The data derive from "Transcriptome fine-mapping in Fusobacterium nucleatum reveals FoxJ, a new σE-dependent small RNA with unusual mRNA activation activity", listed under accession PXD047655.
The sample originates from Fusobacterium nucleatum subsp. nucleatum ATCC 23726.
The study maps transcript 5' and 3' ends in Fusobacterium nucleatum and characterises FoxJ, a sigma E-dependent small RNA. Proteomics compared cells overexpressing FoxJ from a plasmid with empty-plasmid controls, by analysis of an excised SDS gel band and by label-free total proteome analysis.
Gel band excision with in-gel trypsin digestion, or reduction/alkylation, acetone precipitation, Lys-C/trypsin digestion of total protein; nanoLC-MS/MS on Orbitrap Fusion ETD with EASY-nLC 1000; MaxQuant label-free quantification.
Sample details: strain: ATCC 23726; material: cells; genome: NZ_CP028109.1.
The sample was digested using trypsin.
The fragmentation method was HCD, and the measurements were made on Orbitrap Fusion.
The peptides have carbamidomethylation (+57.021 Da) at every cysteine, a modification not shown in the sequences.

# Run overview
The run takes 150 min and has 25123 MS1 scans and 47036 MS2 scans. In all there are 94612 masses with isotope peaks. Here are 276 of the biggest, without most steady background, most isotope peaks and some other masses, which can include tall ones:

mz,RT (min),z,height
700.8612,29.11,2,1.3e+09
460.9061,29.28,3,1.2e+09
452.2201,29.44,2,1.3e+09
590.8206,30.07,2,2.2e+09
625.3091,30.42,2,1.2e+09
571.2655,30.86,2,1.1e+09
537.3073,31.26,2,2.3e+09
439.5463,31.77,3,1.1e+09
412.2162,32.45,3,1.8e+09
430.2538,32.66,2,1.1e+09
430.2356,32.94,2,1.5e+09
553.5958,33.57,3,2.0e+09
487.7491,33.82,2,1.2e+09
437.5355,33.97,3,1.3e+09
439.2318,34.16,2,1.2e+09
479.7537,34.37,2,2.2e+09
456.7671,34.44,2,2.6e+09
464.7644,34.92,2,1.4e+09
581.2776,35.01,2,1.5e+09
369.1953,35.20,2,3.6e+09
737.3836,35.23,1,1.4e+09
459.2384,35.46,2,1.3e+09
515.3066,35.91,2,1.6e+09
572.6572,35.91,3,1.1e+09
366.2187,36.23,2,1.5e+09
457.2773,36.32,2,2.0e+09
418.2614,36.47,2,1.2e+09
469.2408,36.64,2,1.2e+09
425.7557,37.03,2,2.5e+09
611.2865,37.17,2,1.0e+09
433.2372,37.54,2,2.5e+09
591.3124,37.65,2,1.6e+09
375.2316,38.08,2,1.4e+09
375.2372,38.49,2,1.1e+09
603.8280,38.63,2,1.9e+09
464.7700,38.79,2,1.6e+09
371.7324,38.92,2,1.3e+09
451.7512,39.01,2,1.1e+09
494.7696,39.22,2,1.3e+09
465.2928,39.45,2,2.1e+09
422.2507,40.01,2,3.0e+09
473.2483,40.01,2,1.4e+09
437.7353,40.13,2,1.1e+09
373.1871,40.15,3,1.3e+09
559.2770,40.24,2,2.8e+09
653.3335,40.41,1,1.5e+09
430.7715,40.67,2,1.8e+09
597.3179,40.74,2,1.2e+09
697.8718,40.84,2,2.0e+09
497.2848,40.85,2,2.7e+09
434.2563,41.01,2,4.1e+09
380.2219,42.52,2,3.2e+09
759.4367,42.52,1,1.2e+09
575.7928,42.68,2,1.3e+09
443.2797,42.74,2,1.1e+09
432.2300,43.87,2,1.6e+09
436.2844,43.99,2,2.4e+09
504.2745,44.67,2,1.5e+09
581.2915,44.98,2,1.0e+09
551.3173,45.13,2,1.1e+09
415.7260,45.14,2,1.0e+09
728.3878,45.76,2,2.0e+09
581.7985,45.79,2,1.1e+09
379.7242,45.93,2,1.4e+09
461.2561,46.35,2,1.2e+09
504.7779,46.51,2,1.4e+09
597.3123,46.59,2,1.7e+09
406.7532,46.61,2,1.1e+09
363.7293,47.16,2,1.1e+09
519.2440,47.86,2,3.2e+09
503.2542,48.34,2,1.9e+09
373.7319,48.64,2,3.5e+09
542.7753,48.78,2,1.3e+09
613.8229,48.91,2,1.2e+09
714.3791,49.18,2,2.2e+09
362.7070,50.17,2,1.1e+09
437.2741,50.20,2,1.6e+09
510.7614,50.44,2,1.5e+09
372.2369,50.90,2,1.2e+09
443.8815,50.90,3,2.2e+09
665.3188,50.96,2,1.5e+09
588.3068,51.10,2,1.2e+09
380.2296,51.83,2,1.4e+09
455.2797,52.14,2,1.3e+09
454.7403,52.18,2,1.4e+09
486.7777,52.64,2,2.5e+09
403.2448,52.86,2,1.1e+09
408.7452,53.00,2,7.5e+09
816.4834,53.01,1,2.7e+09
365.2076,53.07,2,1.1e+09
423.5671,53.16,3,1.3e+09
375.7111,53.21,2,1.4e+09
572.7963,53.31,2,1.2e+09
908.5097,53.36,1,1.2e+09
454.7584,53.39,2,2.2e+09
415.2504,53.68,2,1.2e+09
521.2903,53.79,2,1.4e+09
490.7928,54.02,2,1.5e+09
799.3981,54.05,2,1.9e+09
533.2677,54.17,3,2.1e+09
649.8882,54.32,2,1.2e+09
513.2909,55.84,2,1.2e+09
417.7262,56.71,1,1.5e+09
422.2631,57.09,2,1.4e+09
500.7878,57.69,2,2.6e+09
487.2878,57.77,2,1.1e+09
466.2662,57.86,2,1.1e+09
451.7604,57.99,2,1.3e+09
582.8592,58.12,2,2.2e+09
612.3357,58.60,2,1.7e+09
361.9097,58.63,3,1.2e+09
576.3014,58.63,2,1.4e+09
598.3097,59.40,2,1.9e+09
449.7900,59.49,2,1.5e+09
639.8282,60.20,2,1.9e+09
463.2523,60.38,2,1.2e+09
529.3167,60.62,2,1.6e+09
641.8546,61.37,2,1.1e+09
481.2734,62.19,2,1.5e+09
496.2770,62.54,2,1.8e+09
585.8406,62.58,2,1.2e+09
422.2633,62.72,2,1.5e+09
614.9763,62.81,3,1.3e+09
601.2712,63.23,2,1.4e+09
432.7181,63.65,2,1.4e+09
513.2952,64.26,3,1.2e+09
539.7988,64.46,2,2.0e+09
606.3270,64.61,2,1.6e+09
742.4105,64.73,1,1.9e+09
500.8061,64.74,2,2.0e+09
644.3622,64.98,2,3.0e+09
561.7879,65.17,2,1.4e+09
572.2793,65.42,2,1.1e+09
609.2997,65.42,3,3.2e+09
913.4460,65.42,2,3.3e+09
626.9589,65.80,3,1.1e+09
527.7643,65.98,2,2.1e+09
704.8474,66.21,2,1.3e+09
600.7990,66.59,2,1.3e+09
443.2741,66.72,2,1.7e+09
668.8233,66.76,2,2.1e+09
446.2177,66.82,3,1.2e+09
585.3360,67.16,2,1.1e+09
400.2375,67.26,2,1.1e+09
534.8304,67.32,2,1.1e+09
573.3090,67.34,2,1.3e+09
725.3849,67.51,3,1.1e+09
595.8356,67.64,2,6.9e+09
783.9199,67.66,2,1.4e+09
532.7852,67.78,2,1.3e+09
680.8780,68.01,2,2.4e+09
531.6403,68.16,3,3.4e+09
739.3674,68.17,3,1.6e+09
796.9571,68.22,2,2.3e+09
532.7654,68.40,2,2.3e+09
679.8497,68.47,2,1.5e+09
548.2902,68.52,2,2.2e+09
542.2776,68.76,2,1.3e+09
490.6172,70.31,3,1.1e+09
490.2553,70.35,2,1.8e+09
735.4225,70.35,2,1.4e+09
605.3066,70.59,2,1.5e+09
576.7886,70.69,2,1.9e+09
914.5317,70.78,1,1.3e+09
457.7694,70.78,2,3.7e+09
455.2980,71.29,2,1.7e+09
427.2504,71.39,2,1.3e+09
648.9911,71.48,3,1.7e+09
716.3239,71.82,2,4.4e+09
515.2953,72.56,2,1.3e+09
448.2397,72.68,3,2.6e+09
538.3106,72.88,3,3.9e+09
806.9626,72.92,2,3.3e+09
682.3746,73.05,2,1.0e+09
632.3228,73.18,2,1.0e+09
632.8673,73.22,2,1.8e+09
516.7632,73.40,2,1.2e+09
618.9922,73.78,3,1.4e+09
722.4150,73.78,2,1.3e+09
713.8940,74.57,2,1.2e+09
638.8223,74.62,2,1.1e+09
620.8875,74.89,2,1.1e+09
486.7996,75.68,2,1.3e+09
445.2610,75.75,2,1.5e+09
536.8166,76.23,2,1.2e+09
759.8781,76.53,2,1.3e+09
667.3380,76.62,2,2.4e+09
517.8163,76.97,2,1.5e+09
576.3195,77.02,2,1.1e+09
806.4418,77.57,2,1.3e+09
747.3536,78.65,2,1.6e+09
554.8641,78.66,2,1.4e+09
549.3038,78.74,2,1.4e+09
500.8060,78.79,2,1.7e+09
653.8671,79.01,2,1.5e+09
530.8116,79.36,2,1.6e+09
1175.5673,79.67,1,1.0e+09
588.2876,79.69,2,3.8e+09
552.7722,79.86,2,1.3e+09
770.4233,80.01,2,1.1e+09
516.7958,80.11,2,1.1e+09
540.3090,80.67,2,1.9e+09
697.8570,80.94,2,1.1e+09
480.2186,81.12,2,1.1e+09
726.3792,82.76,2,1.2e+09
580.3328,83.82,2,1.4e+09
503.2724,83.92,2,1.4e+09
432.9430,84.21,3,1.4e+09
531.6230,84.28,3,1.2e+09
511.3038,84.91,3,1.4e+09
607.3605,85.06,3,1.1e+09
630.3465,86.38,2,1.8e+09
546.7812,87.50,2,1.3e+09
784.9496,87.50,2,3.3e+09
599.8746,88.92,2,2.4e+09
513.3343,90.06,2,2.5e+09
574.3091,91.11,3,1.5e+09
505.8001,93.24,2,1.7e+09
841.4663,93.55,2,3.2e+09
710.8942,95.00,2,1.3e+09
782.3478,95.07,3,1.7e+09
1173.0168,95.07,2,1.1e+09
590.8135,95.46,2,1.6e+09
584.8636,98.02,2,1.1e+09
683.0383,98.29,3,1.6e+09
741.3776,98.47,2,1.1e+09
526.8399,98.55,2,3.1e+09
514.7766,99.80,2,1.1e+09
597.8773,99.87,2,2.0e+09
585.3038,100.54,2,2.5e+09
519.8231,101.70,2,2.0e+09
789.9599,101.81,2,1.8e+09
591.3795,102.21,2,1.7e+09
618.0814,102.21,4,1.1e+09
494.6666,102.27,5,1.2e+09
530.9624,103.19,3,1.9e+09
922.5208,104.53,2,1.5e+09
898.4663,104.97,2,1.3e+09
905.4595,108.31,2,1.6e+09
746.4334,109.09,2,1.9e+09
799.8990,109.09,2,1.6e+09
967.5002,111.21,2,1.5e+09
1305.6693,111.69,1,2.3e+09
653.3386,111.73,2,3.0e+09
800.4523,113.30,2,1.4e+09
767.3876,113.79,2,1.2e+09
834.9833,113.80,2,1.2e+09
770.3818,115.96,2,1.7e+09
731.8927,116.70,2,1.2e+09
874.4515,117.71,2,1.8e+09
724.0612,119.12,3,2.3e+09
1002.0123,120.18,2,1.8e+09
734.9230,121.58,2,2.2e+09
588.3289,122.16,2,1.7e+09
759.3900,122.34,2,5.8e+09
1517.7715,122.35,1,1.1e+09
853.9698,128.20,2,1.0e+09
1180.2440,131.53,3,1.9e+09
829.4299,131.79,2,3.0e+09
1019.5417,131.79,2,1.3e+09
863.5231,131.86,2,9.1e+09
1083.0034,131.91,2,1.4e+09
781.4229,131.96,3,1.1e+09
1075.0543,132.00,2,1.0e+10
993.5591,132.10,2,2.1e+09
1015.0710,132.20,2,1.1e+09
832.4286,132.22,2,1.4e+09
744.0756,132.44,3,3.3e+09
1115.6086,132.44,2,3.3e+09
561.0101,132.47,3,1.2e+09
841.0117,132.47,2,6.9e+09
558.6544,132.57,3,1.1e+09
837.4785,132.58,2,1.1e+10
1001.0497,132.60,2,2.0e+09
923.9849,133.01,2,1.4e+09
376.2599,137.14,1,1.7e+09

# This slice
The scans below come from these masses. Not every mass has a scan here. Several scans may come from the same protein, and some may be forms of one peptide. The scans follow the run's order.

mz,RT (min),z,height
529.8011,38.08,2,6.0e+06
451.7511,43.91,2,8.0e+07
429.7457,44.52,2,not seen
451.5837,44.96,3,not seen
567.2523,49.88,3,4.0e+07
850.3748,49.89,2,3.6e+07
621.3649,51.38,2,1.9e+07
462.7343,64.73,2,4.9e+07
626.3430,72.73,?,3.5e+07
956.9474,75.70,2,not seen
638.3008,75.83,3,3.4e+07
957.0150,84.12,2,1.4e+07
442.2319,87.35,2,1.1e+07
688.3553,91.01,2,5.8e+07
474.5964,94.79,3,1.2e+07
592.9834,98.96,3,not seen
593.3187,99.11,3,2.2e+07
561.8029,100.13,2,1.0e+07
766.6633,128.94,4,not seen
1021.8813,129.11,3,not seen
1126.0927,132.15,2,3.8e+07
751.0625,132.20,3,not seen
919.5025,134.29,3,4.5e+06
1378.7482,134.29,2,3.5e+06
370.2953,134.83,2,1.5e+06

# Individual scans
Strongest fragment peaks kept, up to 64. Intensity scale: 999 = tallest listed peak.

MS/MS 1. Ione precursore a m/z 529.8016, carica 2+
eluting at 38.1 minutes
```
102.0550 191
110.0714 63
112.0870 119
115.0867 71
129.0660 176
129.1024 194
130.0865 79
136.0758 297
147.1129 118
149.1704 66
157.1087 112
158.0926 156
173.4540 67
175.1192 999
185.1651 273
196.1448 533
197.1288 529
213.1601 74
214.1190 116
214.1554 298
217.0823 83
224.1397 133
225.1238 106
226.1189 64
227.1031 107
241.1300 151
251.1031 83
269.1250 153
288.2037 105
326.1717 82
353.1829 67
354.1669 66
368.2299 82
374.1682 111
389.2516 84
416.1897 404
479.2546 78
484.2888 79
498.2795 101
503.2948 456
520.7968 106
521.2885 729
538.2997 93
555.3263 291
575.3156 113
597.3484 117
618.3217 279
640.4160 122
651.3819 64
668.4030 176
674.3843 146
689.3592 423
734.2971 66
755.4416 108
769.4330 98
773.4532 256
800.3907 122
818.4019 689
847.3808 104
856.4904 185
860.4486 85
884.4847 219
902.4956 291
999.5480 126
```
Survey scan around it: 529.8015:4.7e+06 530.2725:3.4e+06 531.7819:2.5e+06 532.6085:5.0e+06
Peaks accounted for: 102.0550 [E immonium]; 112.0870 [R-NH3 immonium]; 157.1087 [y1-H2O+]; 158.0926 [y1-NH3+]; 175.1192 [y1+]; 269.1250 [b2-NH3+]; 374.1682 [y3-NH3+]; 484.2888 [b4+]; 520.7968 [parent-H2O++]; 521.2885 [parent-NH3++]; 538.2997 [b5-NH3+]; 555.3263 [b5+]; 575.3156 [y5+]; 651.3819 [b6-NH3+]; 674.3843 [y6+]; 755.4416 [b7+]; 773.4532 [y7+]; 856.4904 [a8+]; 884.4847 [b8+]; 902.4956 [y8+]
Proposed peptide: REVVAISER
Probability: 99%
Next best: none
Apparently also in the isolation window: QIEADNTIR, charge 2, m/z 530.27; its peaks: 288.2037 [y2+]; 389.2516 [y3+]; 503.2948 [y4+]; 618.3217 [y5+]; 689.3592 [y6+]; 818.4019 [y7+]

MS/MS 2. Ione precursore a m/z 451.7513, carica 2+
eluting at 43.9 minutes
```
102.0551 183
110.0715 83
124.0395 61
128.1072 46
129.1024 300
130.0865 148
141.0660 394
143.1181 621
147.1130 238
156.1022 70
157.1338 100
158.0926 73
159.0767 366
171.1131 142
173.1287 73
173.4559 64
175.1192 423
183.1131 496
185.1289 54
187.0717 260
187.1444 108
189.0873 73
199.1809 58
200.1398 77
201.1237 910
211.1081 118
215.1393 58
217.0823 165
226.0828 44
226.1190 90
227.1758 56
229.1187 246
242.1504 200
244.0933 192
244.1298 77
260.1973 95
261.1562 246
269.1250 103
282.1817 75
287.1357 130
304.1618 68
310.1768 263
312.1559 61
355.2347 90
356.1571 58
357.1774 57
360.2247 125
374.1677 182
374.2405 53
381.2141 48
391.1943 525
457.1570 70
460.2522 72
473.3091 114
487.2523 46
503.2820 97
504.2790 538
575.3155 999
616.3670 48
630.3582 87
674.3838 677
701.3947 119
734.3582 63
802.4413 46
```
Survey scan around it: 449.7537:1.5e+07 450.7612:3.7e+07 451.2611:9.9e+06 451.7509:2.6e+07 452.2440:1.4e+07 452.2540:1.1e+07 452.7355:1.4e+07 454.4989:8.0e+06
Against scan 1, the neutral mass is about 156.10 Da lighter. The peaks in common include scan 1's y1+, y5+ and y6+.
Peaks accounted for: 102.0551 [a1+]; 143.1181 [int. VA-CO]; 157.1338 [int. AI-CO]; 158.0926 [y1-NH3+]; 171.1131 [int. VA]; 175.1192 [y1+]; 185.1289 [int. AI]; 189.0873 [int. SE-CO]; 201.1237 [a2+]; 211.1081 [b2-H2O+]; 217.0823 [int. SE]; 229.1187 [b2+]; 244.1298 [y4-NH3++]; 287.1357 [y2-NH3+]; 304.1618 [y2+]; 310.1768 [b3-H2O+]; 374.1677 [y3-NH3+]; 381.2141 [b4-H2O+]; 391.1943 [y3+]; 487.2523 [y4-NH3+]; 504.2790 [y4+]; 575.3155 [y5+]; 674.3838 [y6+]
Proposed peptide: EVVAISER
Probability: 99%
Next best: none

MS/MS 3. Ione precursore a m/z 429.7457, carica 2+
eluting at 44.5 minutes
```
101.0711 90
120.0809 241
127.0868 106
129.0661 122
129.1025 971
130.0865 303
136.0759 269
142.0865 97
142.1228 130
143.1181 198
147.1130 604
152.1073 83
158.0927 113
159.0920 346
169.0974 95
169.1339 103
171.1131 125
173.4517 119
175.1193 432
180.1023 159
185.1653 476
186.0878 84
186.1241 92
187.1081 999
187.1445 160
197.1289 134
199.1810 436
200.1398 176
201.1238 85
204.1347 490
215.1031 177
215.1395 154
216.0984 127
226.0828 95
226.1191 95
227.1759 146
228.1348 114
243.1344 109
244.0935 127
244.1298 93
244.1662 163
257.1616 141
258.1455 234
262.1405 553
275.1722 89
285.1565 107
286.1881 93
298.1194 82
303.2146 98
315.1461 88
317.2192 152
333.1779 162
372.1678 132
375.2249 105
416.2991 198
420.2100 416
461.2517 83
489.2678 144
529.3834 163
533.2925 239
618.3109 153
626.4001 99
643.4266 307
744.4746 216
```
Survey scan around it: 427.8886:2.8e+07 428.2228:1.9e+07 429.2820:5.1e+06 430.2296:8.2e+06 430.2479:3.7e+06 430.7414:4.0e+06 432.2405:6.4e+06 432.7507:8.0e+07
Peaks accounted for: 101.0711 [Q immonium]; 129.1025 [y1-H2O+]; 130.0865 [y1-NH3+]; 147.1130 [y1+]; 159.0920 [W immonium]; 185.1653 [a2+]; 257.1616 [y2-H2O+]; 258.1455 [y2-NH3+]; 275.1722 [y2+]; 461.2517 [y3+]
Proposed peptide: IVNAWQK
Probability: 90%
Next best: none

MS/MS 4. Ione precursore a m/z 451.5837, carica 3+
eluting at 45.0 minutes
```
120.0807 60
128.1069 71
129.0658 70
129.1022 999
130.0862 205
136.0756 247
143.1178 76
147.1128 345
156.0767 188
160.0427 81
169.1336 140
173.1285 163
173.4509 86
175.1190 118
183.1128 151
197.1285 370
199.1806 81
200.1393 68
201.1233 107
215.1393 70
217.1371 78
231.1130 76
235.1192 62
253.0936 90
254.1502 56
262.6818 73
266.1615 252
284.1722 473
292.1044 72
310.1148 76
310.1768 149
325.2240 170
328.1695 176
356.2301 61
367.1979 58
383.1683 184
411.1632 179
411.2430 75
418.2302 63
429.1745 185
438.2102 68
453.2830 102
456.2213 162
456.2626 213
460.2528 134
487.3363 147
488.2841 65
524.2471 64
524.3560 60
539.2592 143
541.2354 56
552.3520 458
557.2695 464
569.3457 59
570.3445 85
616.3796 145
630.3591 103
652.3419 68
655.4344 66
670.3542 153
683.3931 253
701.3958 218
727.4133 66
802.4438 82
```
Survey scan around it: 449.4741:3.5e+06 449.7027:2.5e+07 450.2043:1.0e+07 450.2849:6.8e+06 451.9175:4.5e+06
Peaks accounted for: 129.1022 [y1-H2O+]; 130.0862 [y1-NH3+]; 147.1128 [y1+]; 200.1393 [a3+]; 266.1615 [y2-H2O+]; 284.1722 [y2+]; 310.1148 [int. GDH]; 325.2240 [int. KPV]; 328.1695 [int. PVM]; 356.2301 [b4+]; 411.1632 [int. TGDH]; 438.2102 [y4-H2O+]; 453.2830 [b5+]; 456.2213 [y4+]; 456.2626 [int. KPVM]; 524.3560 [a6+]; 539.2592 [y5-H2O+]; 552.3520 [b6+]; 557.2695 [y5+]; 652.3419 [y6-H2O+]; 670.3542 [y6+]; 683.3931 [b7+]
Proposed peptide: GGIKPVMITGDHK
Probability: 99%
Next best: none

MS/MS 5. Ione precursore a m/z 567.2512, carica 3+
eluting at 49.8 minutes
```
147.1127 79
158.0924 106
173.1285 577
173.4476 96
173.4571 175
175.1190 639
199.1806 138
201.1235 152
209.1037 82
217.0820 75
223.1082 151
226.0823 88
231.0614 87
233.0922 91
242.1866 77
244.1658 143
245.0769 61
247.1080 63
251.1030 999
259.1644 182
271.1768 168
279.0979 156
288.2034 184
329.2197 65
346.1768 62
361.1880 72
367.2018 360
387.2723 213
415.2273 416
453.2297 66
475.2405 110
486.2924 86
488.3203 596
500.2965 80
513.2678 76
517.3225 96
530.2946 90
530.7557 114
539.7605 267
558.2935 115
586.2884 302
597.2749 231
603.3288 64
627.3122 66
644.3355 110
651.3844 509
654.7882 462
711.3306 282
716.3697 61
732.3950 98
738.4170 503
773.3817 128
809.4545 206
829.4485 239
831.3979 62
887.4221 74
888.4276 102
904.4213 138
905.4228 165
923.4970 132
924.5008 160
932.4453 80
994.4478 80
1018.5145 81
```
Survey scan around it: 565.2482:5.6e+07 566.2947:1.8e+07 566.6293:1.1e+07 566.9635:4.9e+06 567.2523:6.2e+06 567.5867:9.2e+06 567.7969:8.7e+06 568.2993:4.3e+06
Peaks accounted for: 158.0924 [y1-NH3+]; 175.1190 [y1+]; 251.1030 [a2+]; 259.1644 [y4++]; 279.0979 [b2+]; 367.2018 [y6++]; 475.2405 [y8++]; 500.2965 [y4-NH3+]; 517.3225 [y4+]; 530.7557 [y9-H2O++]; 539.7605 [y9++]; 597.2749 [y10++]; 654.7882 [y11++]; 711.3306 [y12++]; 716.3697 [y6-NH3+]; 831.3979 [y7-NH3+]; 932.4453 [y8-NH3+]
Proposed peptide: DYIDDETDTDSVRR
Probability: 99%
Next best: none
Apparently also in the isolation window: KLSSNNENASYTVLR, charge 3, m/z 565.96; its peaks: 242.1866 [b2+]; 288.2034 [y2+]; 329.2197 [b3+]; 387.2723 [y3+]; 488.3203 [y4+]; 530.2946 [b5+]; 644.3355 [b6+]; 651.3844 [y5+]; 738.4170 [y6+]; 773.3817 [b7+]; 809.4545 [y7+]; 887.4221 [b8+]; 923.4970 [y8+]

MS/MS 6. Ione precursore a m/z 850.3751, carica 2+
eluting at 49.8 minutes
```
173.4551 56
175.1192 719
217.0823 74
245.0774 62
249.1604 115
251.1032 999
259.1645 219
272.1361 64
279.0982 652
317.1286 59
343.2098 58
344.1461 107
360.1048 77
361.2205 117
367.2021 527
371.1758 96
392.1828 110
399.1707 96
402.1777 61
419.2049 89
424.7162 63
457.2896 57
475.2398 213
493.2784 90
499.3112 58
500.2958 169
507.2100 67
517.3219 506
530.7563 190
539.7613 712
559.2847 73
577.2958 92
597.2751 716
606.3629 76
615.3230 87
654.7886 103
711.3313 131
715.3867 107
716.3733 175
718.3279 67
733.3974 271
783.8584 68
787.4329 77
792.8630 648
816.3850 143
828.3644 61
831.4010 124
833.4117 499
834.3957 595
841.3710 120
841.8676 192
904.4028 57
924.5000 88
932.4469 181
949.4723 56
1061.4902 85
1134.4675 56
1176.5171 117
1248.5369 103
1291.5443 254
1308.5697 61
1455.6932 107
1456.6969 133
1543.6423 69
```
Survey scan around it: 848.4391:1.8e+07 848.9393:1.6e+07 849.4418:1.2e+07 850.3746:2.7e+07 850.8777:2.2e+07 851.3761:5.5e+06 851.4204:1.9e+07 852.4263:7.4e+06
The same neutral mass as scan 5, in a different charge state and at about the same time. Recurring here: that scan's b2+, y1+, y4+, y8++, y9++, y10++, y11++ and y12++.
Peaks accounted for: 175.1192 [y1+]; 217.0823 [int. TD]; 245.0774 [int. DE]; 251.1032 [a2+]; 279.0982 [b2+]; 343.2098 [int. SVR]; 344.1461 [int. IDD]; 360.1048 [int. DDE]; 392.1828 [b3+]; 424.7162 [y7++]; 475.2398 [y8++]; 499.3112 [y4-H2O+]; 500.2958 [y4-NH3+]; 507.2100 [b4+]; 517.3219 [y4+]; 530.7563 [y9-H2O++]; 539.7613 [y9++]; 597.2751 [y10++]; 615.3230 [y5-NH3+]; 654.7886 [y11++]; 711.3313 [y12++]; 715.3867 [y6-H2O+]; 716.3733 [y6-NH3+]; 733.3974 [y6+]; 783.8584 [y13-H2O++]; 792.8630 [y13++]; 831.4010 [y7-NH3+]; 841.3710 [parent-H2O++]; 841.8676 [parent-NH3++]; 932.4469 [y8-NH3+]; 949.4723 [y8+]; 1061.4902 [y9-NH3+]; 1176.5171 [y10-NH3+]; 1291.5443 [y11-NH3+]; 1308.5697 [y11+]
Proposed peptide: DYIDDETDTDSVRR
Probability: 99%
Next best: none

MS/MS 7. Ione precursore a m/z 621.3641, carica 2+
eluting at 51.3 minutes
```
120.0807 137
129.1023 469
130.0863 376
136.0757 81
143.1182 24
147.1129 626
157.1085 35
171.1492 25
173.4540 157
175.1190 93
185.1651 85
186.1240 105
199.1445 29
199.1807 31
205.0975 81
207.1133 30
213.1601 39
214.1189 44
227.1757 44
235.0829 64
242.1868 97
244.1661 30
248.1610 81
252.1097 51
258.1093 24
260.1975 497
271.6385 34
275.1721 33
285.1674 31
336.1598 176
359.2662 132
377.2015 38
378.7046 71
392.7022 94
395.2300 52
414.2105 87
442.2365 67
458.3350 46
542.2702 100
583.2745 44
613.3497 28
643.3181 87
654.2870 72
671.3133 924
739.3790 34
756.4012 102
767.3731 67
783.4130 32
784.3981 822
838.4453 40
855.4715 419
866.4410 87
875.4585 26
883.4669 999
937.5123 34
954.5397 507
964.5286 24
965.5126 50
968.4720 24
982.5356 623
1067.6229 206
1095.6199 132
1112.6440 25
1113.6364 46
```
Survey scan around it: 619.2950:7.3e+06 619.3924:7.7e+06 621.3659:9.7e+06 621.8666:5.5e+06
Peaks accounted for: 129.1023 [y1-H2O+]; 130.0863 [y1-NH3+]; 147.1129 [y1+]; 171.1492 [int. VV-CO]; 185.1651 [int. IV-CO]; 199.1445 [int. VV]; 213.1601 [int. IV]; 242.1868 [y2-H2O+]; 258.1093 [int. QE]; 260.1975 [y2+]; 285.1674 [b2+]; 336.1598 [b5++]; 359.2662 [y3+]; 392.7022 [b6++]; 414.2105 [b3+]; 442.2365 [b7++]; 458.3350 [y4+]; 542.2702 [b4+]; 643.3181 [a5+]; 654.2870 [b5-NH3+]; 671.3133 [b5+]; 756.4012 [a6+]; 767.3731 [b6-NH3+]; 784.3981 [b6+]; 855.4715 [a7+]; 866.4410 [b7-NH3+]; 883.4669 [b7+]; 954.5397 [a8+]; 964.5286 [b8-H2O+]; 965.5126 [b8-NH3+]; 982.5356 [b8+]; 1067.6229 [a9+]; 1095.6199 [b9+]
Proposed peptide: RQEQEIVVLK
Probability: 99%
Next best: none

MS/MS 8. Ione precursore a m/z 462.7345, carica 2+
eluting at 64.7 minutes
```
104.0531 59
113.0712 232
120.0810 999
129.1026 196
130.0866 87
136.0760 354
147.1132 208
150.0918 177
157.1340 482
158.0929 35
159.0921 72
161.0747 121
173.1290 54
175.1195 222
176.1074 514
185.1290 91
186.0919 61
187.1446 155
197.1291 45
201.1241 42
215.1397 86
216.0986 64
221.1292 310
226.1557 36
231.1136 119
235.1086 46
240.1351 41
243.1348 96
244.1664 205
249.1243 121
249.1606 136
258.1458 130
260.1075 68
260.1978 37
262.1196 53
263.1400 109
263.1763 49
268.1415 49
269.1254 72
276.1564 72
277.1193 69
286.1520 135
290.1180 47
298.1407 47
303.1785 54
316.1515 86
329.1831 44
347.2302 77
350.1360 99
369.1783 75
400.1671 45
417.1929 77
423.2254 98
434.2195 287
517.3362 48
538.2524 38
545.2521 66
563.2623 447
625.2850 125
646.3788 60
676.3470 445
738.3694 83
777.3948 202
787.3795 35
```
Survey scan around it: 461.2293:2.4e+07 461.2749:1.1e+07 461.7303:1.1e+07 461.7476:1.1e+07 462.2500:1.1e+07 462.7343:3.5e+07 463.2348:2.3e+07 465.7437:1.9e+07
Peaks accounted for: 104.0531 [M immonium]; 120.0810 [F immonium]; 158.0929 [y1-NH3+]; 175.1195 [y1+]; 187.1446 [int. TI-CO]; 197.1291 [int. TI-H2O]; 215.1397 [int. TI]; 221.1292 [a2+]; 231.1136 [b2-H2O+]; 243.1348 [int. IE]; 249.1243 [b2+]; 260.1075 [int. MQ]; 286.1520 [y2-NH3+]; 303.1785 [y2+]; 417.1929 [y3-NH3+]; 434.2195 [y3+]; 545.2521 [y4-H2O+]; 563.2623 [y4+]; 676.3470 [y5+]; 777.3948 [y6+]
Proposed peptide: FTIEMQR
Probability: 99%
Next best: none

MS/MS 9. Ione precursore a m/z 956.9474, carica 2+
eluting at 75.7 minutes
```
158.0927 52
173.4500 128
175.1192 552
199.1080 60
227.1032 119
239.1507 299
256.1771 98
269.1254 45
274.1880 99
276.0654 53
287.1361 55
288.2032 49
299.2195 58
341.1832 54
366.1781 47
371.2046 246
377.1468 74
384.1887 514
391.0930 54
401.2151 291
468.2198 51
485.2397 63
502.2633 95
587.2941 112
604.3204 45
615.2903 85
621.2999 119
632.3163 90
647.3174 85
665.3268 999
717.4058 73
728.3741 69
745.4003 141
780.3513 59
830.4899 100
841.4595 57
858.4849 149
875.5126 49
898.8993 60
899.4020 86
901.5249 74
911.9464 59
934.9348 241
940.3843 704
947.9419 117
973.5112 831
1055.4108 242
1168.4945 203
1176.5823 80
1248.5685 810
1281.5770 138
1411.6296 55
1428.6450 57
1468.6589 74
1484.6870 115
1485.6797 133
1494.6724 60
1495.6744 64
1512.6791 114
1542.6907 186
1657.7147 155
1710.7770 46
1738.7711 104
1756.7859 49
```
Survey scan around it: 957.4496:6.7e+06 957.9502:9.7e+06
Peaks accounted for: 158.0927 [y1-NH3+]; 175.1192 [y1+]; 199.1080 [int. TP]; 227.1032 [int. PE]; 239.1507 [b2-NH3+]; 256.1771 [b2+]; 276.0654 [int. DC]; 287.1361 [y2-NH3+]; 371.2046 [b3+]; 377.1468 [int. DGGF]; 384.1887 [y3-NH3+]; 391.0930 [int. DCD]; 401.2151 [y3+]; 468.2198 [b5-NH3+]; 502.2633 [y4+]; 604.3204 [a6+]; 615.2903 [b6-NH3+]; 632.3163 [b6+]; 647.3174 [y5-H2O+]; 665.3268 [y5+]; 717.4058 [a7+]; 728.3741 [b7-NH3+]; 745.4003 [b7+]; 780.3513 [y6+]; 830.4899 [a8+]; 841.4595 [b8-NH3+]; 858.4849 [b8+]; 898.8993 [y15-NH3++]; 899.4020 [y15-NH3++ M+1]; 940.3843 [y7+]; 947.9419 [parent-H2O++]; 973.5112 [b9+]; 1055.4108 [y8+]; 1168.4945 [y9+]; 1248.5685 [b11+]; 1281.5770 [y10+]; 1411.6296 [b12+]; 1428.6450 [y11+]; 1484.6870 [a13+]; 1485.6797 [y12+]; 1494.6724 [b13-H2O+]; 1495.6744 [b13-H2O+ M+1]; 1512.6791 [b13+]; 1542.6907 [y13+]; 1657.7147 [y14+]; 1710.7770 [a15+]; 1738.7711 [b15+]
Proposed peptide: VRDGGFLIDCDYTPER
Probability: 99%
Next best: none

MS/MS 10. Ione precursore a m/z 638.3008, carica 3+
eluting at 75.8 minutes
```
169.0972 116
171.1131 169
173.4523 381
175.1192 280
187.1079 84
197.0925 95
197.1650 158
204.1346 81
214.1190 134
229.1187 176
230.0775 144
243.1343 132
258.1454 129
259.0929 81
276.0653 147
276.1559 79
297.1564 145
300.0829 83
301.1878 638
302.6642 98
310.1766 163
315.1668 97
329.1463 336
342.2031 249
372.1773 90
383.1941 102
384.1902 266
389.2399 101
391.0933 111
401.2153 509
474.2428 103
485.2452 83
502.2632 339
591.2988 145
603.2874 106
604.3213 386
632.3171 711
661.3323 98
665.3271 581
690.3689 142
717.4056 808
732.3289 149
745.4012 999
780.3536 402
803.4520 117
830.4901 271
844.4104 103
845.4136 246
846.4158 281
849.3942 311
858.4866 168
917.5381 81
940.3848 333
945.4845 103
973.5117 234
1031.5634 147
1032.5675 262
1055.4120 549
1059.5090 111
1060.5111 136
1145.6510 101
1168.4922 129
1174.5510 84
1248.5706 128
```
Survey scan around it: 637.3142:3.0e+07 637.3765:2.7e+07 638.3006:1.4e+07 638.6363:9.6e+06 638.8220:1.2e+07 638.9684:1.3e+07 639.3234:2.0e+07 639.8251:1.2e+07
The same neutral mass as scan 9, in a different charge state and at about the same time. Shared peaks include that scan's y1+, y3+, y4+, y5+, y6+, y7+, y8+ and y9+.
Peaks accounted for: 175.1192 [y1+]; 230.0775 [int. DGG]; 342.2031 [int. LID]; 384.1902 [y3-NH3+]; 391.0933 [int. DCD]; 401.2153 [y3+]; 485.2452 [b5+]; 502.2632 [y4+]; 604.3213 [a6+]; 632.3171 [b6+]; 665.3271 [y5+]; 717.4056 [a7+]; 745.4012 [b7+]; 780.3536 [y6+]; 830.4901 [a8+]; 858.4866 [b8+]; 940.3848 [y7+]; 973.5117 [b9+]; 1055.4120 [y8+]; 1168.4922 [y9+]; 1248.5706 [b11+]
Proposed peptide: VRDGGFLIDCDYTPER
Probability: 99%
Next best: none
Apparently also in the isolation window: KIDLIVSDIEK, charge 2, m/z 636.87; its peaks: 276.1559 [y2+]; 389.2399 [y3+]; 591.2988 [y5+]; 690.3689 [y6+]; 803.4520 [y7+]; 1031.5634 [y9+]

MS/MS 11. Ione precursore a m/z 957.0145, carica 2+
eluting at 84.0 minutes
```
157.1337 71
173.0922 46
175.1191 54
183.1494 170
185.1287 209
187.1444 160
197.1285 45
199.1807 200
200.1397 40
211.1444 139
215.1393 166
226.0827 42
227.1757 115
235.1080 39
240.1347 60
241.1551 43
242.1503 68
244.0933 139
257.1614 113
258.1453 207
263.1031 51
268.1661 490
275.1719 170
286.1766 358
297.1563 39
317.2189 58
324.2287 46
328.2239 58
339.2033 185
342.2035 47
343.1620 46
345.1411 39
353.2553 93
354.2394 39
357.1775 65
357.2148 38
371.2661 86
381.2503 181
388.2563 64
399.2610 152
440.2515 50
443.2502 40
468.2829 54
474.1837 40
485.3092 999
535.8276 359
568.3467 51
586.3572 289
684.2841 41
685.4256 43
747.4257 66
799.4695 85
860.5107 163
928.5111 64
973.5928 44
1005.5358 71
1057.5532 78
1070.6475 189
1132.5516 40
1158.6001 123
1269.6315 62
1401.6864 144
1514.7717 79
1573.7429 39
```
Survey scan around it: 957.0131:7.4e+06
Peaks accounted for: 157.1337 [a2+]; 173.0922 [int. AT]; 183.1494 [int. PL-CO]; 185.1287 [b2+]; 187.1444 [int. TL-CO]; 197.1285 [int. TL-H2O]; 199.1807 [int. LL-CO]; 211.1444 [int. PL]; 215.1393 [int. TL]; 227.1757 [int. LL]; 242.1503 [int. LQ]; 244.0933 [int. DQ]; 257.1614 [y2-H2O+]; 258.1453 [y2-NH3+]; 268.1661 [b3-H2O+]; 275.1719 [y2+]; 286.1766 [b3+]; 328.2239 [int. TLL]; 339.2033 [int. PLQ]; 342.2035 [int. LLD]; 343.1620 [int. ENV]; 345.1411 [int. DQT]; 357.1775 [int. LDQ]; 371.2661 [a4+]; 381.2503 [b4-H2O+]; 388.2563 [y3+]; 399.2610 [b4+]; 440.2515 [int. TPLQ]; 443.2502 [int. TLLD]; 468.2829 [y4-NH3+]; 474.1837 [int. DQTE]; 485.3092 [y4+]; 568.3467 [y5-H2O+]; 586.3572 [y5+]; 685.4256 [y6+]; 799.4695 [y7+]; 928.5111 [y8+]; 1057.5532 [y9+]; 1158.6001 [y10+]; 1269.6315 [y11-NH3+]; 1401.6864 [y12+]; 1514.7717 [y13+]
Proposed peptide: IATLLDQTEENVTPLQK
Probability: 99%
Next best: none

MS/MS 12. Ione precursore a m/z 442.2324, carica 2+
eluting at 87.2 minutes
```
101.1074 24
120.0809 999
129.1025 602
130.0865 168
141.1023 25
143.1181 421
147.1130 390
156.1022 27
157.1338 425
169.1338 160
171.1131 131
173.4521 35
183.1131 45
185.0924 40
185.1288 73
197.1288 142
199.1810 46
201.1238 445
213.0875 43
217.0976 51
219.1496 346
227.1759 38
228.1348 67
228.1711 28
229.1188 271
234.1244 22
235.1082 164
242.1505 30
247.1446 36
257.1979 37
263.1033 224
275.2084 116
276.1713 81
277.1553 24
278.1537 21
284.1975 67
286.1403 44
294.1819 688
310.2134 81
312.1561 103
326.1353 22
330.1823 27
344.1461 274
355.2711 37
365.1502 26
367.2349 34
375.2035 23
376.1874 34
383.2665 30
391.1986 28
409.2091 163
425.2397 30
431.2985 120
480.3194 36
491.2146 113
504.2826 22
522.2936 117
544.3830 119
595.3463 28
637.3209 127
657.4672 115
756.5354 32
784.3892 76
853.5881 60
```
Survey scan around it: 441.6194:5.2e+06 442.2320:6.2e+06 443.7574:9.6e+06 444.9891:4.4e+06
Peaks accounted for: 101.1074 [K immonium]; 120.0809 [F immonium]; 129.1025 [y1-H2O+]; 130.0865 [y1-NH3+]; 147.1130 [y1+]; 219.1496 [a2+]; 247.1446 [b2+]; 276.1713 [y2-H2O+]; 277.1553 [y2-NH3+]; 294.1819 [y2+]; 344.1461 [int. DLD]; 376.1874 [int. FDL]; 391.1986 [y3-H2O+]; 409.2091 [y3+]; 491.2146 [int. FDLD]; 504.2826 [y4-H2O+]; 522.2936 [y4+]; 637.3209 [y5+]; 784.3892 [y6+]
Proposed peptide: VFDLDFK
Probability: 99%
Next best: none
Apparently also in the isolation window: ALGIDPVILGVKK, charge 3, m/z 441.62; its peaks: 185.1288 [b2+]; 242.1505 [b3+]; 275.2084 [y2+]; 431.2985 [y4+]; 544.3830 [y5+]; 657.4672 [y6+]; 756.5354 [y7+]; 853.5881 [y8+]

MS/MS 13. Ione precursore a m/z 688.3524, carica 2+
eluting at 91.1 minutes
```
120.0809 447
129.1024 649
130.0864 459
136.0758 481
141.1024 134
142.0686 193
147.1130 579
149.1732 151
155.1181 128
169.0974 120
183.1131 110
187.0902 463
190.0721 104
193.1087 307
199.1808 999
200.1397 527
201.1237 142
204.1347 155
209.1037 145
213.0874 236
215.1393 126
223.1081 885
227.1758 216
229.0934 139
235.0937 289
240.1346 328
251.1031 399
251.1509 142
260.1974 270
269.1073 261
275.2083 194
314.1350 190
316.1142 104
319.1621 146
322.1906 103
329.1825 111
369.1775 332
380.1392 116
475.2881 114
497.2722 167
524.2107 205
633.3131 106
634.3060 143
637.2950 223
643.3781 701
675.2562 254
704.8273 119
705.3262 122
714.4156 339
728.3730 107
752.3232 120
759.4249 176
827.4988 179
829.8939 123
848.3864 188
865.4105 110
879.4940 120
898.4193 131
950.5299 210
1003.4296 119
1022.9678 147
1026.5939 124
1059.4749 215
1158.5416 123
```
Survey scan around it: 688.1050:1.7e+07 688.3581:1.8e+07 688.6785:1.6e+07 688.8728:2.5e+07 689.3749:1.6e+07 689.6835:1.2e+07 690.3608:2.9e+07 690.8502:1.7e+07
Peaks accounted for: 129.1024 [y1-H2O+]; 130.0864 [y1-NH3+]; 136.0758 [Y immonium]; 147.1130 [y1+]; 260.1974 [y2+]; 269.1073 [b2+]; 380.1392 [b3-H2O+]; 675.2562 [b5+]; 1003.4296 [b8+]
Proposed peptide: HMENYLTNLLK
Probability: 90%
Next best: none
Apparently also in the isolation window: MMGGNVETFAAQLAPAAEKK, charge 3, m/z 688.68; its peaks: 275.2083 [y2+]; 475.2881 [y4+]; 643.3781 [y6+]; 714.4156 [y7+]; 827.4988 [y8+]; 1026.5939 [y10+]

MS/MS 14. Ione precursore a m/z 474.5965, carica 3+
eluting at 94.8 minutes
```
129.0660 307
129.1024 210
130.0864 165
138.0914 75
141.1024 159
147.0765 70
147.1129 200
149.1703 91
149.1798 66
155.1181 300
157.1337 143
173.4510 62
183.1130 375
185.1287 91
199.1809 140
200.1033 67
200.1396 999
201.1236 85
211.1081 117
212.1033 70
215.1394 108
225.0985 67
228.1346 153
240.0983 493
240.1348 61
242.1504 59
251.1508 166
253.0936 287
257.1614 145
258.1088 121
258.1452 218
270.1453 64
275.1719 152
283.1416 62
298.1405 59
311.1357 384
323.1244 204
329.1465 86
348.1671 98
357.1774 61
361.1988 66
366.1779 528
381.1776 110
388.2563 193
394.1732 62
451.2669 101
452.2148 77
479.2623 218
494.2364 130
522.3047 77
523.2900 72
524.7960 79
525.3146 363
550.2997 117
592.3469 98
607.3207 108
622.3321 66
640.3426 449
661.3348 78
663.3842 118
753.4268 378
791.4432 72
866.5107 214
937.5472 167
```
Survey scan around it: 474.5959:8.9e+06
Peaks accounted for: 129.1024 [y1-H2O+]; 130.0864 [y1-NH3+]; 138.0914 [y2++]; 147.1129 [y1+]; 200.1396 [a2+]; 211.1081 [b2-NH3+]; 228.1346 [b2+]; 257.1614 [y2-H2O+]; 258.1452 [y2-NH3+]; 275.1719 [y2+]; 311.1357 [int. EQA-H2O]; 329.1465 [int. EQA]; 357.1774 [b3+]; 366.1779 [int. IDH]; 388.2563 [y3+]; 479.2623 [int. LIDH]; 494.2364 [int. DHLQ]; 524.7960 [y9-NH3++]; 525.3146 [y4+]; 622.3321 [y5-H2O+]; 640.3426 [y5+]; 753.4268 [y6+]; 866.5107 [y7+]; 937.5472 [y8+]
Proposed peptide: NLEQALIDHLQK
Probability: 99%
Next best: none

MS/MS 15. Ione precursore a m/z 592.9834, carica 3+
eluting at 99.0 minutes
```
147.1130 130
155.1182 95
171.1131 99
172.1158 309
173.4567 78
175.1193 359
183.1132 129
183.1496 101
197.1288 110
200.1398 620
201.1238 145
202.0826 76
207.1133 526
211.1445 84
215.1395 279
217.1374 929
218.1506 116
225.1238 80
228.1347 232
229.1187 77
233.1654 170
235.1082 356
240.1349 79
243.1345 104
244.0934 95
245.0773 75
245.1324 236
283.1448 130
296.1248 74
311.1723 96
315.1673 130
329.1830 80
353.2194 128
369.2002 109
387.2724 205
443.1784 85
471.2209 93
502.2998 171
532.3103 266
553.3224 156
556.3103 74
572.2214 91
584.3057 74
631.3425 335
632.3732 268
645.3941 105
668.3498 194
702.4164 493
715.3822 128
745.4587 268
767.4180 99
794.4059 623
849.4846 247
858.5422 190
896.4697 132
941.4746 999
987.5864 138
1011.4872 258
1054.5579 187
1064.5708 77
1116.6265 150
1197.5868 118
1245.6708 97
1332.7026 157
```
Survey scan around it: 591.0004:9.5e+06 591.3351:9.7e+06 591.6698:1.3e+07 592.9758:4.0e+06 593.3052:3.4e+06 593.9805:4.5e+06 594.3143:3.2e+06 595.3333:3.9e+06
Peaks accounted for: 175.1193 [y1+]; 200.1398 [y3-NH3++]; 207.1133 [a2+]; 235.1082 [b2+]; 443.1784 [int. PSEE]; 572.2214 [int. PSEEE]; 632.3732 [y5+]; 715.3822 [y12++]; 745.4587 [y6+]; 858.5422 [y7+]; 987.5864 [y8+]; 1116.6265 [y9+]; 1245.6708 [y10+]; 1332.7026 [y11+]
Proposed peptide: AYLPSEEELLSEIKR
Probability: 99%
Next best: none
Apparently also in the isolation window: MLFYEDLVR, charge 2, m/z 593.30; its peaks: 245.1324 [b2+]; 387.2724 [y3+]; 502.2998 [y4+]; 631.3425 [y5+]; 794.4059 [y6+]; 941.4746 [y7+]; 1011.4872 [b8+]; 1054.5579 [y8+]

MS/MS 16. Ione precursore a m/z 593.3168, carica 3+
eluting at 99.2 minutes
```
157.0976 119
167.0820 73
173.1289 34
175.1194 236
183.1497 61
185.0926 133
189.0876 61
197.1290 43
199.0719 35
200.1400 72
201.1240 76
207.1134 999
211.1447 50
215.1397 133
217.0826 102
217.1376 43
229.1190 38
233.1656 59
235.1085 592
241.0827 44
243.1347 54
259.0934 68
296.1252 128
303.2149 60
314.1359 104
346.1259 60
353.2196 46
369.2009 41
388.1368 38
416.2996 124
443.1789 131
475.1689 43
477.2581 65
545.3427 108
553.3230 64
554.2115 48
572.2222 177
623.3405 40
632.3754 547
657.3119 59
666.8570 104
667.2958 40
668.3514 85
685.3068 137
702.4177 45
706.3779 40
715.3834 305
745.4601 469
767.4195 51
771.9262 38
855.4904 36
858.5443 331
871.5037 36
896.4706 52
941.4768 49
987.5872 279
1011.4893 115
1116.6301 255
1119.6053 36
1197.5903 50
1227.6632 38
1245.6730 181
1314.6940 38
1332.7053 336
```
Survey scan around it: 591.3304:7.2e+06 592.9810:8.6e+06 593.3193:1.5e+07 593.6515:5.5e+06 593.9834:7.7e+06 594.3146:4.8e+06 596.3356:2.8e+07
Peaks accounted for: 157.0976 [int. PS-CO]; 167.0820 [int. PS-H2O]; 173.1289 [int. LS-CO]; 175.1194 [y1+]; 183.1497 [int. LP-CO]; 185.0926 [int. PS]; 189.0876 [int. SE-CO]; 199.0719 [int. SE-H2O]; 200.1400 [y3-NH3++]; 201.1240 [int. LS]; 207.1134 [a2+]; 211.1447 [int. LP]; 215.1397 [int. EL-CO]; 217.0826 [int. SE]; 235.1085 [b2+]; 241.0827 [int. EE-H2O]; 243.1347 [int. EL]; 259.0934 [int. EE]; 296.1252 [int. PSE-H2O]; 303.2149 [y2+]; 314.1359 [int. PSE]; 346.1259 [int. SEE]; 388.1368 [int. EEE]; 416.2996 [y3+]; 443.1789 [int. PSEE]; 475.1689 [int. SEEE]; 477.2581 [y12+++]; 545.3427 [y4+]; 572.2222 [int. PSEEE]; 623.3405 [y10++]; 632.3754 [y5+]; 666.8570 [y11++]; 685.3068 [int. PSEEEL]; 706.3779 [y12-H2O++]; 715.3834 [y12++]; 745.4601 [y6+]; 771.9262 [y13++]; 858.5443 [y7+]; 987.5872 [y8+]; 1116.6301 [y9+]; 1227.6632 [y10-H2O+]; 1245.6730 [y10+]; 1314.6940 [y11-H2O+]; 1332.7053 [y11+]
Proposed peptide: AYLPSEEELLSEIKR with an M+1 precursor
Probability: 99%
Next best: none

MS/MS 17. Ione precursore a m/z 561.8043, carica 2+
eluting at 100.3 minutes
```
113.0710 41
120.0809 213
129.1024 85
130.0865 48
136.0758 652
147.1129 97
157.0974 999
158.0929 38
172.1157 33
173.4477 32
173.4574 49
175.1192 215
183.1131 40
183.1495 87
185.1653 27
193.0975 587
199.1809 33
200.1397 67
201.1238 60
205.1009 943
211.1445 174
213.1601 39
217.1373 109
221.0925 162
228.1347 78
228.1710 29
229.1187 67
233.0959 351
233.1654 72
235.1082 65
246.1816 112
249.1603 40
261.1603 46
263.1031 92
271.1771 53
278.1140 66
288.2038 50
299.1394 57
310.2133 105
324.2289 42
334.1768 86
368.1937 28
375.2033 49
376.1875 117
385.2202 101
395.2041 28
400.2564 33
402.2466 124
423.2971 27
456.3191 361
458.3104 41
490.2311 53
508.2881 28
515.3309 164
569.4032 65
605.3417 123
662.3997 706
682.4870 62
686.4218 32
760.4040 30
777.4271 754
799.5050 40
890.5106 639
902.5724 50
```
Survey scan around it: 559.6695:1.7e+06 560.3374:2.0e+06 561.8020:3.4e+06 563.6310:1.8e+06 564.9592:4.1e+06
Peaks accounted for: 120.0809 [F immonium]; 158.0929 [y1-NH3+]; 175.1192 [y1+]; 200.1397 [int. IN-CO]; 201.1238 [int. ID-CO]; 205.1009 [a2+]; 228.1347 [int. IN]; 229.1187 [int. ID]; 233.0959 [b2+]; 233.1654 [int. FI-CO]; 235.1082 [int. DF-CO]; 261.1603 [int. FI]; 263.1031 [int. DF]; 271.1771 [y2-NH3+]; 288.2038 [y2+]; 375.2033 [int. FIN]; 376.1875 [int. IDF]; 385.2202 [y3-NH3+]; 402.2466 [y3+]; 490.2311 [int. DFIN]; 515.3309 [y4+]; 662.3997 [y5+]; 760.4040 [y6-NH3+]; 777.4271 [y6+]; 890.5106 [y7+]
Proposed peptide: TMIDFINIR
Probability: 99%
Next best: none
Apparently also in the isolation window: KLASGIYAYLPLGYR, charge 3, m/z 562.32; its peaks: 395.2041 [y3+]; 400.2564 [b4+]; 508.2881 [y4+]; 605.3417 [y5+]

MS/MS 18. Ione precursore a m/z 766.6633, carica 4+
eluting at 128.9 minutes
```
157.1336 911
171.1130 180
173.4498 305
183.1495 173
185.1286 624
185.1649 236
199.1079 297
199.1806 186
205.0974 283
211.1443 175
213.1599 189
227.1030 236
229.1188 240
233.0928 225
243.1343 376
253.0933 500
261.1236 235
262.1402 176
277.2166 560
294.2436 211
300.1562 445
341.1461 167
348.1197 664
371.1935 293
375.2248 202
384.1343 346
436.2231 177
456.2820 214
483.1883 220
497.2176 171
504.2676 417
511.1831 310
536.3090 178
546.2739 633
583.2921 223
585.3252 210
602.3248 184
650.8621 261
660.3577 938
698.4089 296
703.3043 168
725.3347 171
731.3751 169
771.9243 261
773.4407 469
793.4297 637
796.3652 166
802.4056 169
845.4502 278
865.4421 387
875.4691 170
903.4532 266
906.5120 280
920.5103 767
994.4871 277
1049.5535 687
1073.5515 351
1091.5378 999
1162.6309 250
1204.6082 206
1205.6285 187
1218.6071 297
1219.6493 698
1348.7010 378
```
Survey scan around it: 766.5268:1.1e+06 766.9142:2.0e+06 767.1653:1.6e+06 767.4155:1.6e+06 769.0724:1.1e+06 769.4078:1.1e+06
Peaks accounted for: 211.1443 [b2-NH3+]; 536.3090 [y4+]; 546.2739 [y9++]; 585.3252 [b5+]; 650.8621 [b11++]; 698.4089 [b6+]; 771.9243 [b13++]; 865.4421 [y7+]; 994.4871 [y8+]; 1091.5378 [y9+]
Proposed peptide: KVEDIIKDPYVLEFLGLPENTNFLEK
Probability: 90%
Next best: none

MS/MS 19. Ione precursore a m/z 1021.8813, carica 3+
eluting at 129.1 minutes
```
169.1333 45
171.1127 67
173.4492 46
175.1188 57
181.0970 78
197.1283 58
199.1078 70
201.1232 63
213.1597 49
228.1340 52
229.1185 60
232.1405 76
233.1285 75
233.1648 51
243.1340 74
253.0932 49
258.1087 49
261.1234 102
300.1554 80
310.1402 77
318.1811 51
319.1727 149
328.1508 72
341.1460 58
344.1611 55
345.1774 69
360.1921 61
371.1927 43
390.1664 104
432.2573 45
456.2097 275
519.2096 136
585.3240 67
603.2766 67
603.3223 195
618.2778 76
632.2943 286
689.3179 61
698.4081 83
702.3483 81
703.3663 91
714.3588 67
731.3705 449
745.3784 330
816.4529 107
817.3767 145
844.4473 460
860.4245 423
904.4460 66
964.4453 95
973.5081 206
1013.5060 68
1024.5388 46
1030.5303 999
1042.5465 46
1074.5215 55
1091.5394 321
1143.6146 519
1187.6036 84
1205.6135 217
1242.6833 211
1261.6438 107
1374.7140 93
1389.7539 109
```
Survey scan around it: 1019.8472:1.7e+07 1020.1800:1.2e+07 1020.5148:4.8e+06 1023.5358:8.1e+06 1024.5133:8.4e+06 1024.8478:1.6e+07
Same neutral mass as scan 18, at another charge and at about the same time. Recurring here: that scan's b5+, b6+ and y9+.
Peaks accounted for: 585.3240 [b5+]; 698.4081 [b6+]; 1091.5394 [y9+]; 1187.6036 [y10-NH3+]; 1261.6438 [y11+]; 1374.7140 [y12+]
Proposed peptide: KVEDIIKDPYVLEFLGLPENTNFLEK
Probability: 60%
Next best: anything else, probability 40%

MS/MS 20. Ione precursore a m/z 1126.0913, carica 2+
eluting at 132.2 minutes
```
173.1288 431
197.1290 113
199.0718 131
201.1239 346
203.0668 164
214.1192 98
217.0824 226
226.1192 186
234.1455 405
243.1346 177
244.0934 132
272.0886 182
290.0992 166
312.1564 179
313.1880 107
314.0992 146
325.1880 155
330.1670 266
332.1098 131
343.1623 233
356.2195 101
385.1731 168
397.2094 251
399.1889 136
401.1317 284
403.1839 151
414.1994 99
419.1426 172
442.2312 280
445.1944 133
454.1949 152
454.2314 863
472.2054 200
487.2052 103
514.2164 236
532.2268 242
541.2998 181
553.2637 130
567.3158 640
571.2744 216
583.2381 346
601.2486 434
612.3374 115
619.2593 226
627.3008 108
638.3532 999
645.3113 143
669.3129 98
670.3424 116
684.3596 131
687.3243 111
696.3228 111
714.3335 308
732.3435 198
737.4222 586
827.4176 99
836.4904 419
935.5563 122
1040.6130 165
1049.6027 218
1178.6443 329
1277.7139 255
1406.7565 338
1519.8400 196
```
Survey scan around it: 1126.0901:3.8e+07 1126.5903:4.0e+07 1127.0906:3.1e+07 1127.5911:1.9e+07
Peaks accounted for: 173.1288 [a2+]; 199.0718 [int. SE-H2O]; 201.1239 [b2+]; 203.0668 [int. SD]; 214.1192 [int. NV]; 217.0824 [int. SE]; 234.1455 [y2+]; 243.1346 [int. EL]; 244.0934 [int. EN]; 272.0886 [int. SDS-H2O]; 290.0992 [int. SDS]; 312.1564 [int. SEL-H2O]; 313.1880 [int. NVV]; 314.0992 [int. DSE-H2O]; 330.1670 [int. SEL]; 332.1098 [int. DSE]; 343.1623 [int. VEN]; 356.2195 [int. ELL]; 385.1731 [b4-H2O+]; 397.2094 [y3+]; 403.1839 [b4+]; 419.1426 [int. SDSE]; 442.2312 [int. VENV]; 445.1944 [int. DSEL]; 454.2314 [y4+]; 472.2054 [b5-H2O+]; 567.3158 [y5+]; 601.2486 [b6-H2O+]; 619.2593 [b6+]; 638.3532 [y6+]; 714.3335 [b7-H2O+]; 732.3435 [b7+]; 737.4222 [y7+]; 827.4176 [b8-H2O+]; 836.4904 [y8+]; 935.5563 [y9+]; 1049.6027 [y10+]; 1178.6443 [y11+]; 1277.7139 [y12+]; 1406.7565 [y13+]; 1519.8400 [y14+]
Proposed peptide: SLSDSELLEVENVVVALGYSK
Probability: 98%
Next best: none

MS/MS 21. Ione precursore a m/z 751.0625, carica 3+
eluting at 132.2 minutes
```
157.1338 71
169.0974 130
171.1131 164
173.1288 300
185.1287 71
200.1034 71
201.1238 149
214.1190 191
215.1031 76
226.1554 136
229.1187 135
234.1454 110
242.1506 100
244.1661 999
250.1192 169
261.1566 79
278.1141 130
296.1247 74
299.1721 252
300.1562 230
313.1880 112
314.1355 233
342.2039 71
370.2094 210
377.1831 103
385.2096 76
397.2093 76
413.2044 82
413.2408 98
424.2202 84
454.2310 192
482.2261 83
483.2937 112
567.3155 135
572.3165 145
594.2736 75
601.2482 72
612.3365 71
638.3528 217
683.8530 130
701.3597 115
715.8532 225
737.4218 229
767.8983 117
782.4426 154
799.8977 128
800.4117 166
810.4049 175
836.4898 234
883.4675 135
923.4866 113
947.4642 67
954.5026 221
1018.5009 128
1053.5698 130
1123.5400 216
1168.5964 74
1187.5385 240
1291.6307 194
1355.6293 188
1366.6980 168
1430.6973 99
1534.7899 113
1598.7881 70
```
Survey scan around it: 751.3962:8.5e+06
The same neutral mass as scan 20, at another charge and at about the same time. The peaks in common include that scan's b2+, y2+, y3+, y4+, y5+, y6+, y7+ and y8+.
Peaks accounted for: 173.1288 [a2+]; 201.1238 [b2+]; 234.1454 [y2+]; 397.2093 [y3+]; 454.2310 [y4+]; 567.3155 [y5+]; 601.2482 [b6-H2O+]; 638.3528 [y6+]; 737.4218 [y7+]; 836.4898 [y8+]
Proposed peptide: SLSDSELLEVENVVVALGYSK
Probability: 90%
Next best: none

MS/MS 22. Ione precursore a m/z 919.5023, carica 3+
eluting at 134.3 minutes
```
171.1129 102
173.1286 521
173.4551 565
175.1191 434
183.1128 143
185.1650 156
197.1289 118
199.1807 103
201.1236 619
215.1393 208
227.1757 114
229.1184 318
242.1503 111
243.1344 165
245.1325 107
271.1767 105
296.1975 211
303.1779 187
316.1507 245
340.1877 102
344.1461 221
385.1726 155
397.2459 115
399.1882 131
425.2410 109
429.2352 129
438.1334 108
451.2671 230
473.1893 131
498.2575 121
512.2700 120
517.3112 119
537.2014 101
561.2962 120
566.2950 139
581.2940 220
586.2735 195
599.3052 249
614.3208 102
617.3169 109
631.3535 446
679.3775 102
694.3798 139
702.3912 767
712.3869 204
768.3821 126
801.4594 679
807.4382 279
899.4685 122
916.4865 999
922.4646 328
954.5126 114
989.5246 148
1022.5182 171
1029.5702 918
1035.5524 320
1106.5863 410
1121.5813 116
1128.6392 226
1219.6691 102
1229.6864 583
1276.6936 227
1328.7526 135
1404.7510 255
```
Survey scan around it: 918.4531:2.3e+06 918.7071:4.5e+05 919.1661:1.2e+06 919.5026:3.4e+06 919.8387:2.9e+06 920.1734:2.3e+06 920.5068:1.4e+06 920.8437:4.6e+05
Peaks accounted for: 171.1129 [int. VA]; 173.1286 [a2+]; 175.1191 [y1+]; 183.1128 [b2-H2O+]; 197.1289 [int. LT-H2O]; 199.1807 [int. IL-CO]; 201.1236 [b2+]; 215.1393 [int. LT]; 227.1757 [int. IL]; 229.1184 [int. LD]; 242.1503 [int. LQ]; 243.1344 [int. LE]; 303.1779 [y2+]; 316.1507 [b3+]; 344.1461 [int. LDD]; 385.1726 [b4-H2O+]; 429.2352 [int. LDSL]; 473.1893 [int. ELDD]; 498.2575 [b5-H2O+]; 517.3112 [y4+]; 599.3052 [b6-H2O+]; 614.3208 [y5-NH3+]; 617.3169 [b6+]; 631.3535 [y5+]; 702.3912 [y6+]; 712.3869 [b7-H2O+]; 801.4594 [y7+]; 916.4865 [y8+]; 954.5126 [b9-H2O+]; 1029.5702 [y9+]; 1128.6392 [y10+]; 1229.6864 [y11+]; 1328.7526 [y12+]
Proposed peptide: SLDSLTILELDDLVTVLDVANTLQR
Probability: 99%
Next best: none

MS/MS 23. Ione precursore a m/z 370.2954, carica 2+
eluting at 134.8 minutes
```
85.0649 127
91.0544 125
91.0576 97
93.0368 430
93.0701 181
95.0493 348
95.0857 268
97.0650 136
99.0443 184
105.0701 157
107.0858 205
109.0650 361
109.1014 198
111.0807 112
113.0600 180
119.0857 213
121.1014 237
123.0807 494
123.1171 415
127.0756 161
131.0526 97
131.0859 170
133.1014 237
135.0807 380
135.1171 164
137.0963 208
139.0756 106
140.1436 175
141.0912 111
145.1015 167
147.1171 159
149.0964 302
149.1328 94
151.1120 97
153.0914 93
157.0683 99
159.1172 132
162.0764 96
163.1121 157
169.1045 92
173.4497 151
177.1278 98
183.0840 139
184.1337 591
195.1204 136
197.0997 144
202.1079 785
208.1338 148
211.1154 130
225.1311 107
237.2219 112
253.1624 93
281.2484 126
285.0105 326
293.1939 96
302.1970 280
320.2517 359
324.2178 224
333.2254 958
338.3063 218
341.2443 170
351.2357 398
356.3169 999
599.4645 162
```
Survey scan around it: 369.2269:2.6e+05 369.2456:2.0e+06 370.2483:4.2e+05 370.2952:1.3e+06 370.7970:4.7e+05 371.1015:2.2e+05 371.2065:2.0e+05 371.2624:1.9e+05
Peaks accounted for: nothing assigned
Proposed peptide: no reliable match

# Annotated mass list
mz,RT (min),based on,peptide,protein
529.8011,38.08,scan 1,REVVAISER,disA
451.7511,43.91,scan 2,EVVAISER,disA
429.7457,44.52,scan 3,IVNAWQK,"Putative calcium-translocating P-type ATPase, PMCA-type (D5RAC2)"
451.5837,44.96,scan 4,GGIKPVMITGDHK,"Putative calcium-translocating P-type ATPase, PMCA-type (D5RAC2)"
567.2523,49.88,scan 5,DYIDDETDTDSVRR,disA
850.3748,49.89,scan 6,DYIDDETDTDSVRR,disA
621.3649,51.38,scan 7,RQEQEIVVLK,ntpC
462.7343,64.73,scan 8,FTIEMQR,disA
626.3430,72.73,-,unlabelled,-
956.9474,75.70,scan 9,VRDGGFLIDCDYTPER,disA
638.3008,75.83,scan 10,VRDGGFLIDCDYTPER,disA
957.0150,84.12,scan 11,IATLLDQTEENVTPLQK,"Putative calcium-translocating P-type ATPase, PMCA-type (D5RAC2)"
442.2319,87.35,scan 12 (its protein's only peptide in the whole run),VFDLDFK,tlyA (rests on one peptide)
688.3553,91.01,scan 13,HMENYLTNLLK,ntpC
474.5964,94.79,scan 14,NLEQALIDHLQK,DUF1016 domain-containing protein (D5RBA2)
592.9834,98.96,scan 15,AYLPSEEELLSEIKR,DUF1016 domain-containing protein (D5RBA2)
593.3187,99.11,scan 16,AYLPSEEELLSEIKR with an M+1 precursor,DUF1016 domain-containing protein (D5RBA2)
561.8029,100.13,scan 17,TMIDFINIR,ntpC
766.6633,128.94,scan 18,KVEDIIKDPYVLEFLGLPENTNFLEK,DUF1016 domain-containing protein (D5RBA2)
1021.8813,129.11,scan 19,KVEDIIKDPYVLEFLGLPENTNFLEK (uncertain),"DUF1016 domain-containing protein (D5RBA2), if the peptide is right"
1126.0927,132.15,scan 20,SLSDSELLEVENVVVALGYSK,disA
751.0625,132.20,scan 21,SLSDSELLEVENVVVALGYSK,disA
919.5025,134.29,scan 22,SLDSLTILELDDLVTVLDVANTLQR,disA
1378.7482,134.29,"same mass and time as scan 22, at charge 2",SLDSLTILELDDLVTVLDVANTLQR,disA
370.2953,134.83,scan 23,unlabelled,-

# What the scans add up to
- Scans 1, 2, 5, 6, 8, 9, 10, 20, 21 and 22: 7 peptides of DNA integrity scanning protein DisA (disA, Q8RGW9). These scans cover residues 46-61, 115-123, 165-189, 235-248, 252-272 and 343-349 of its 349 residues.
- Scans 3, 4 and 11: 3 peptides of Putative calcium-translocating P-type ATPase, PMCA-type (HMPREF0397_0157, D5RAC2). These scans cover residues 219-235, 526-538 and 592-598 of its 862 residues.
- Scans 7, 13 and 17: 3 peptides of ATP synthase, subunit C (ntpC, D5RFM9). These scans cover residues 190-198, 205-214 and 271-281 of its 333 residues.
- Scans 14, 15, 16 and 18: 3 peptides of DUF1016 domain-containing protein (HMPREF0397_0487, D5RBA2). These scans cover residues 167-204 and 312-326 of its 341 residues. Scan 19 may belong here too.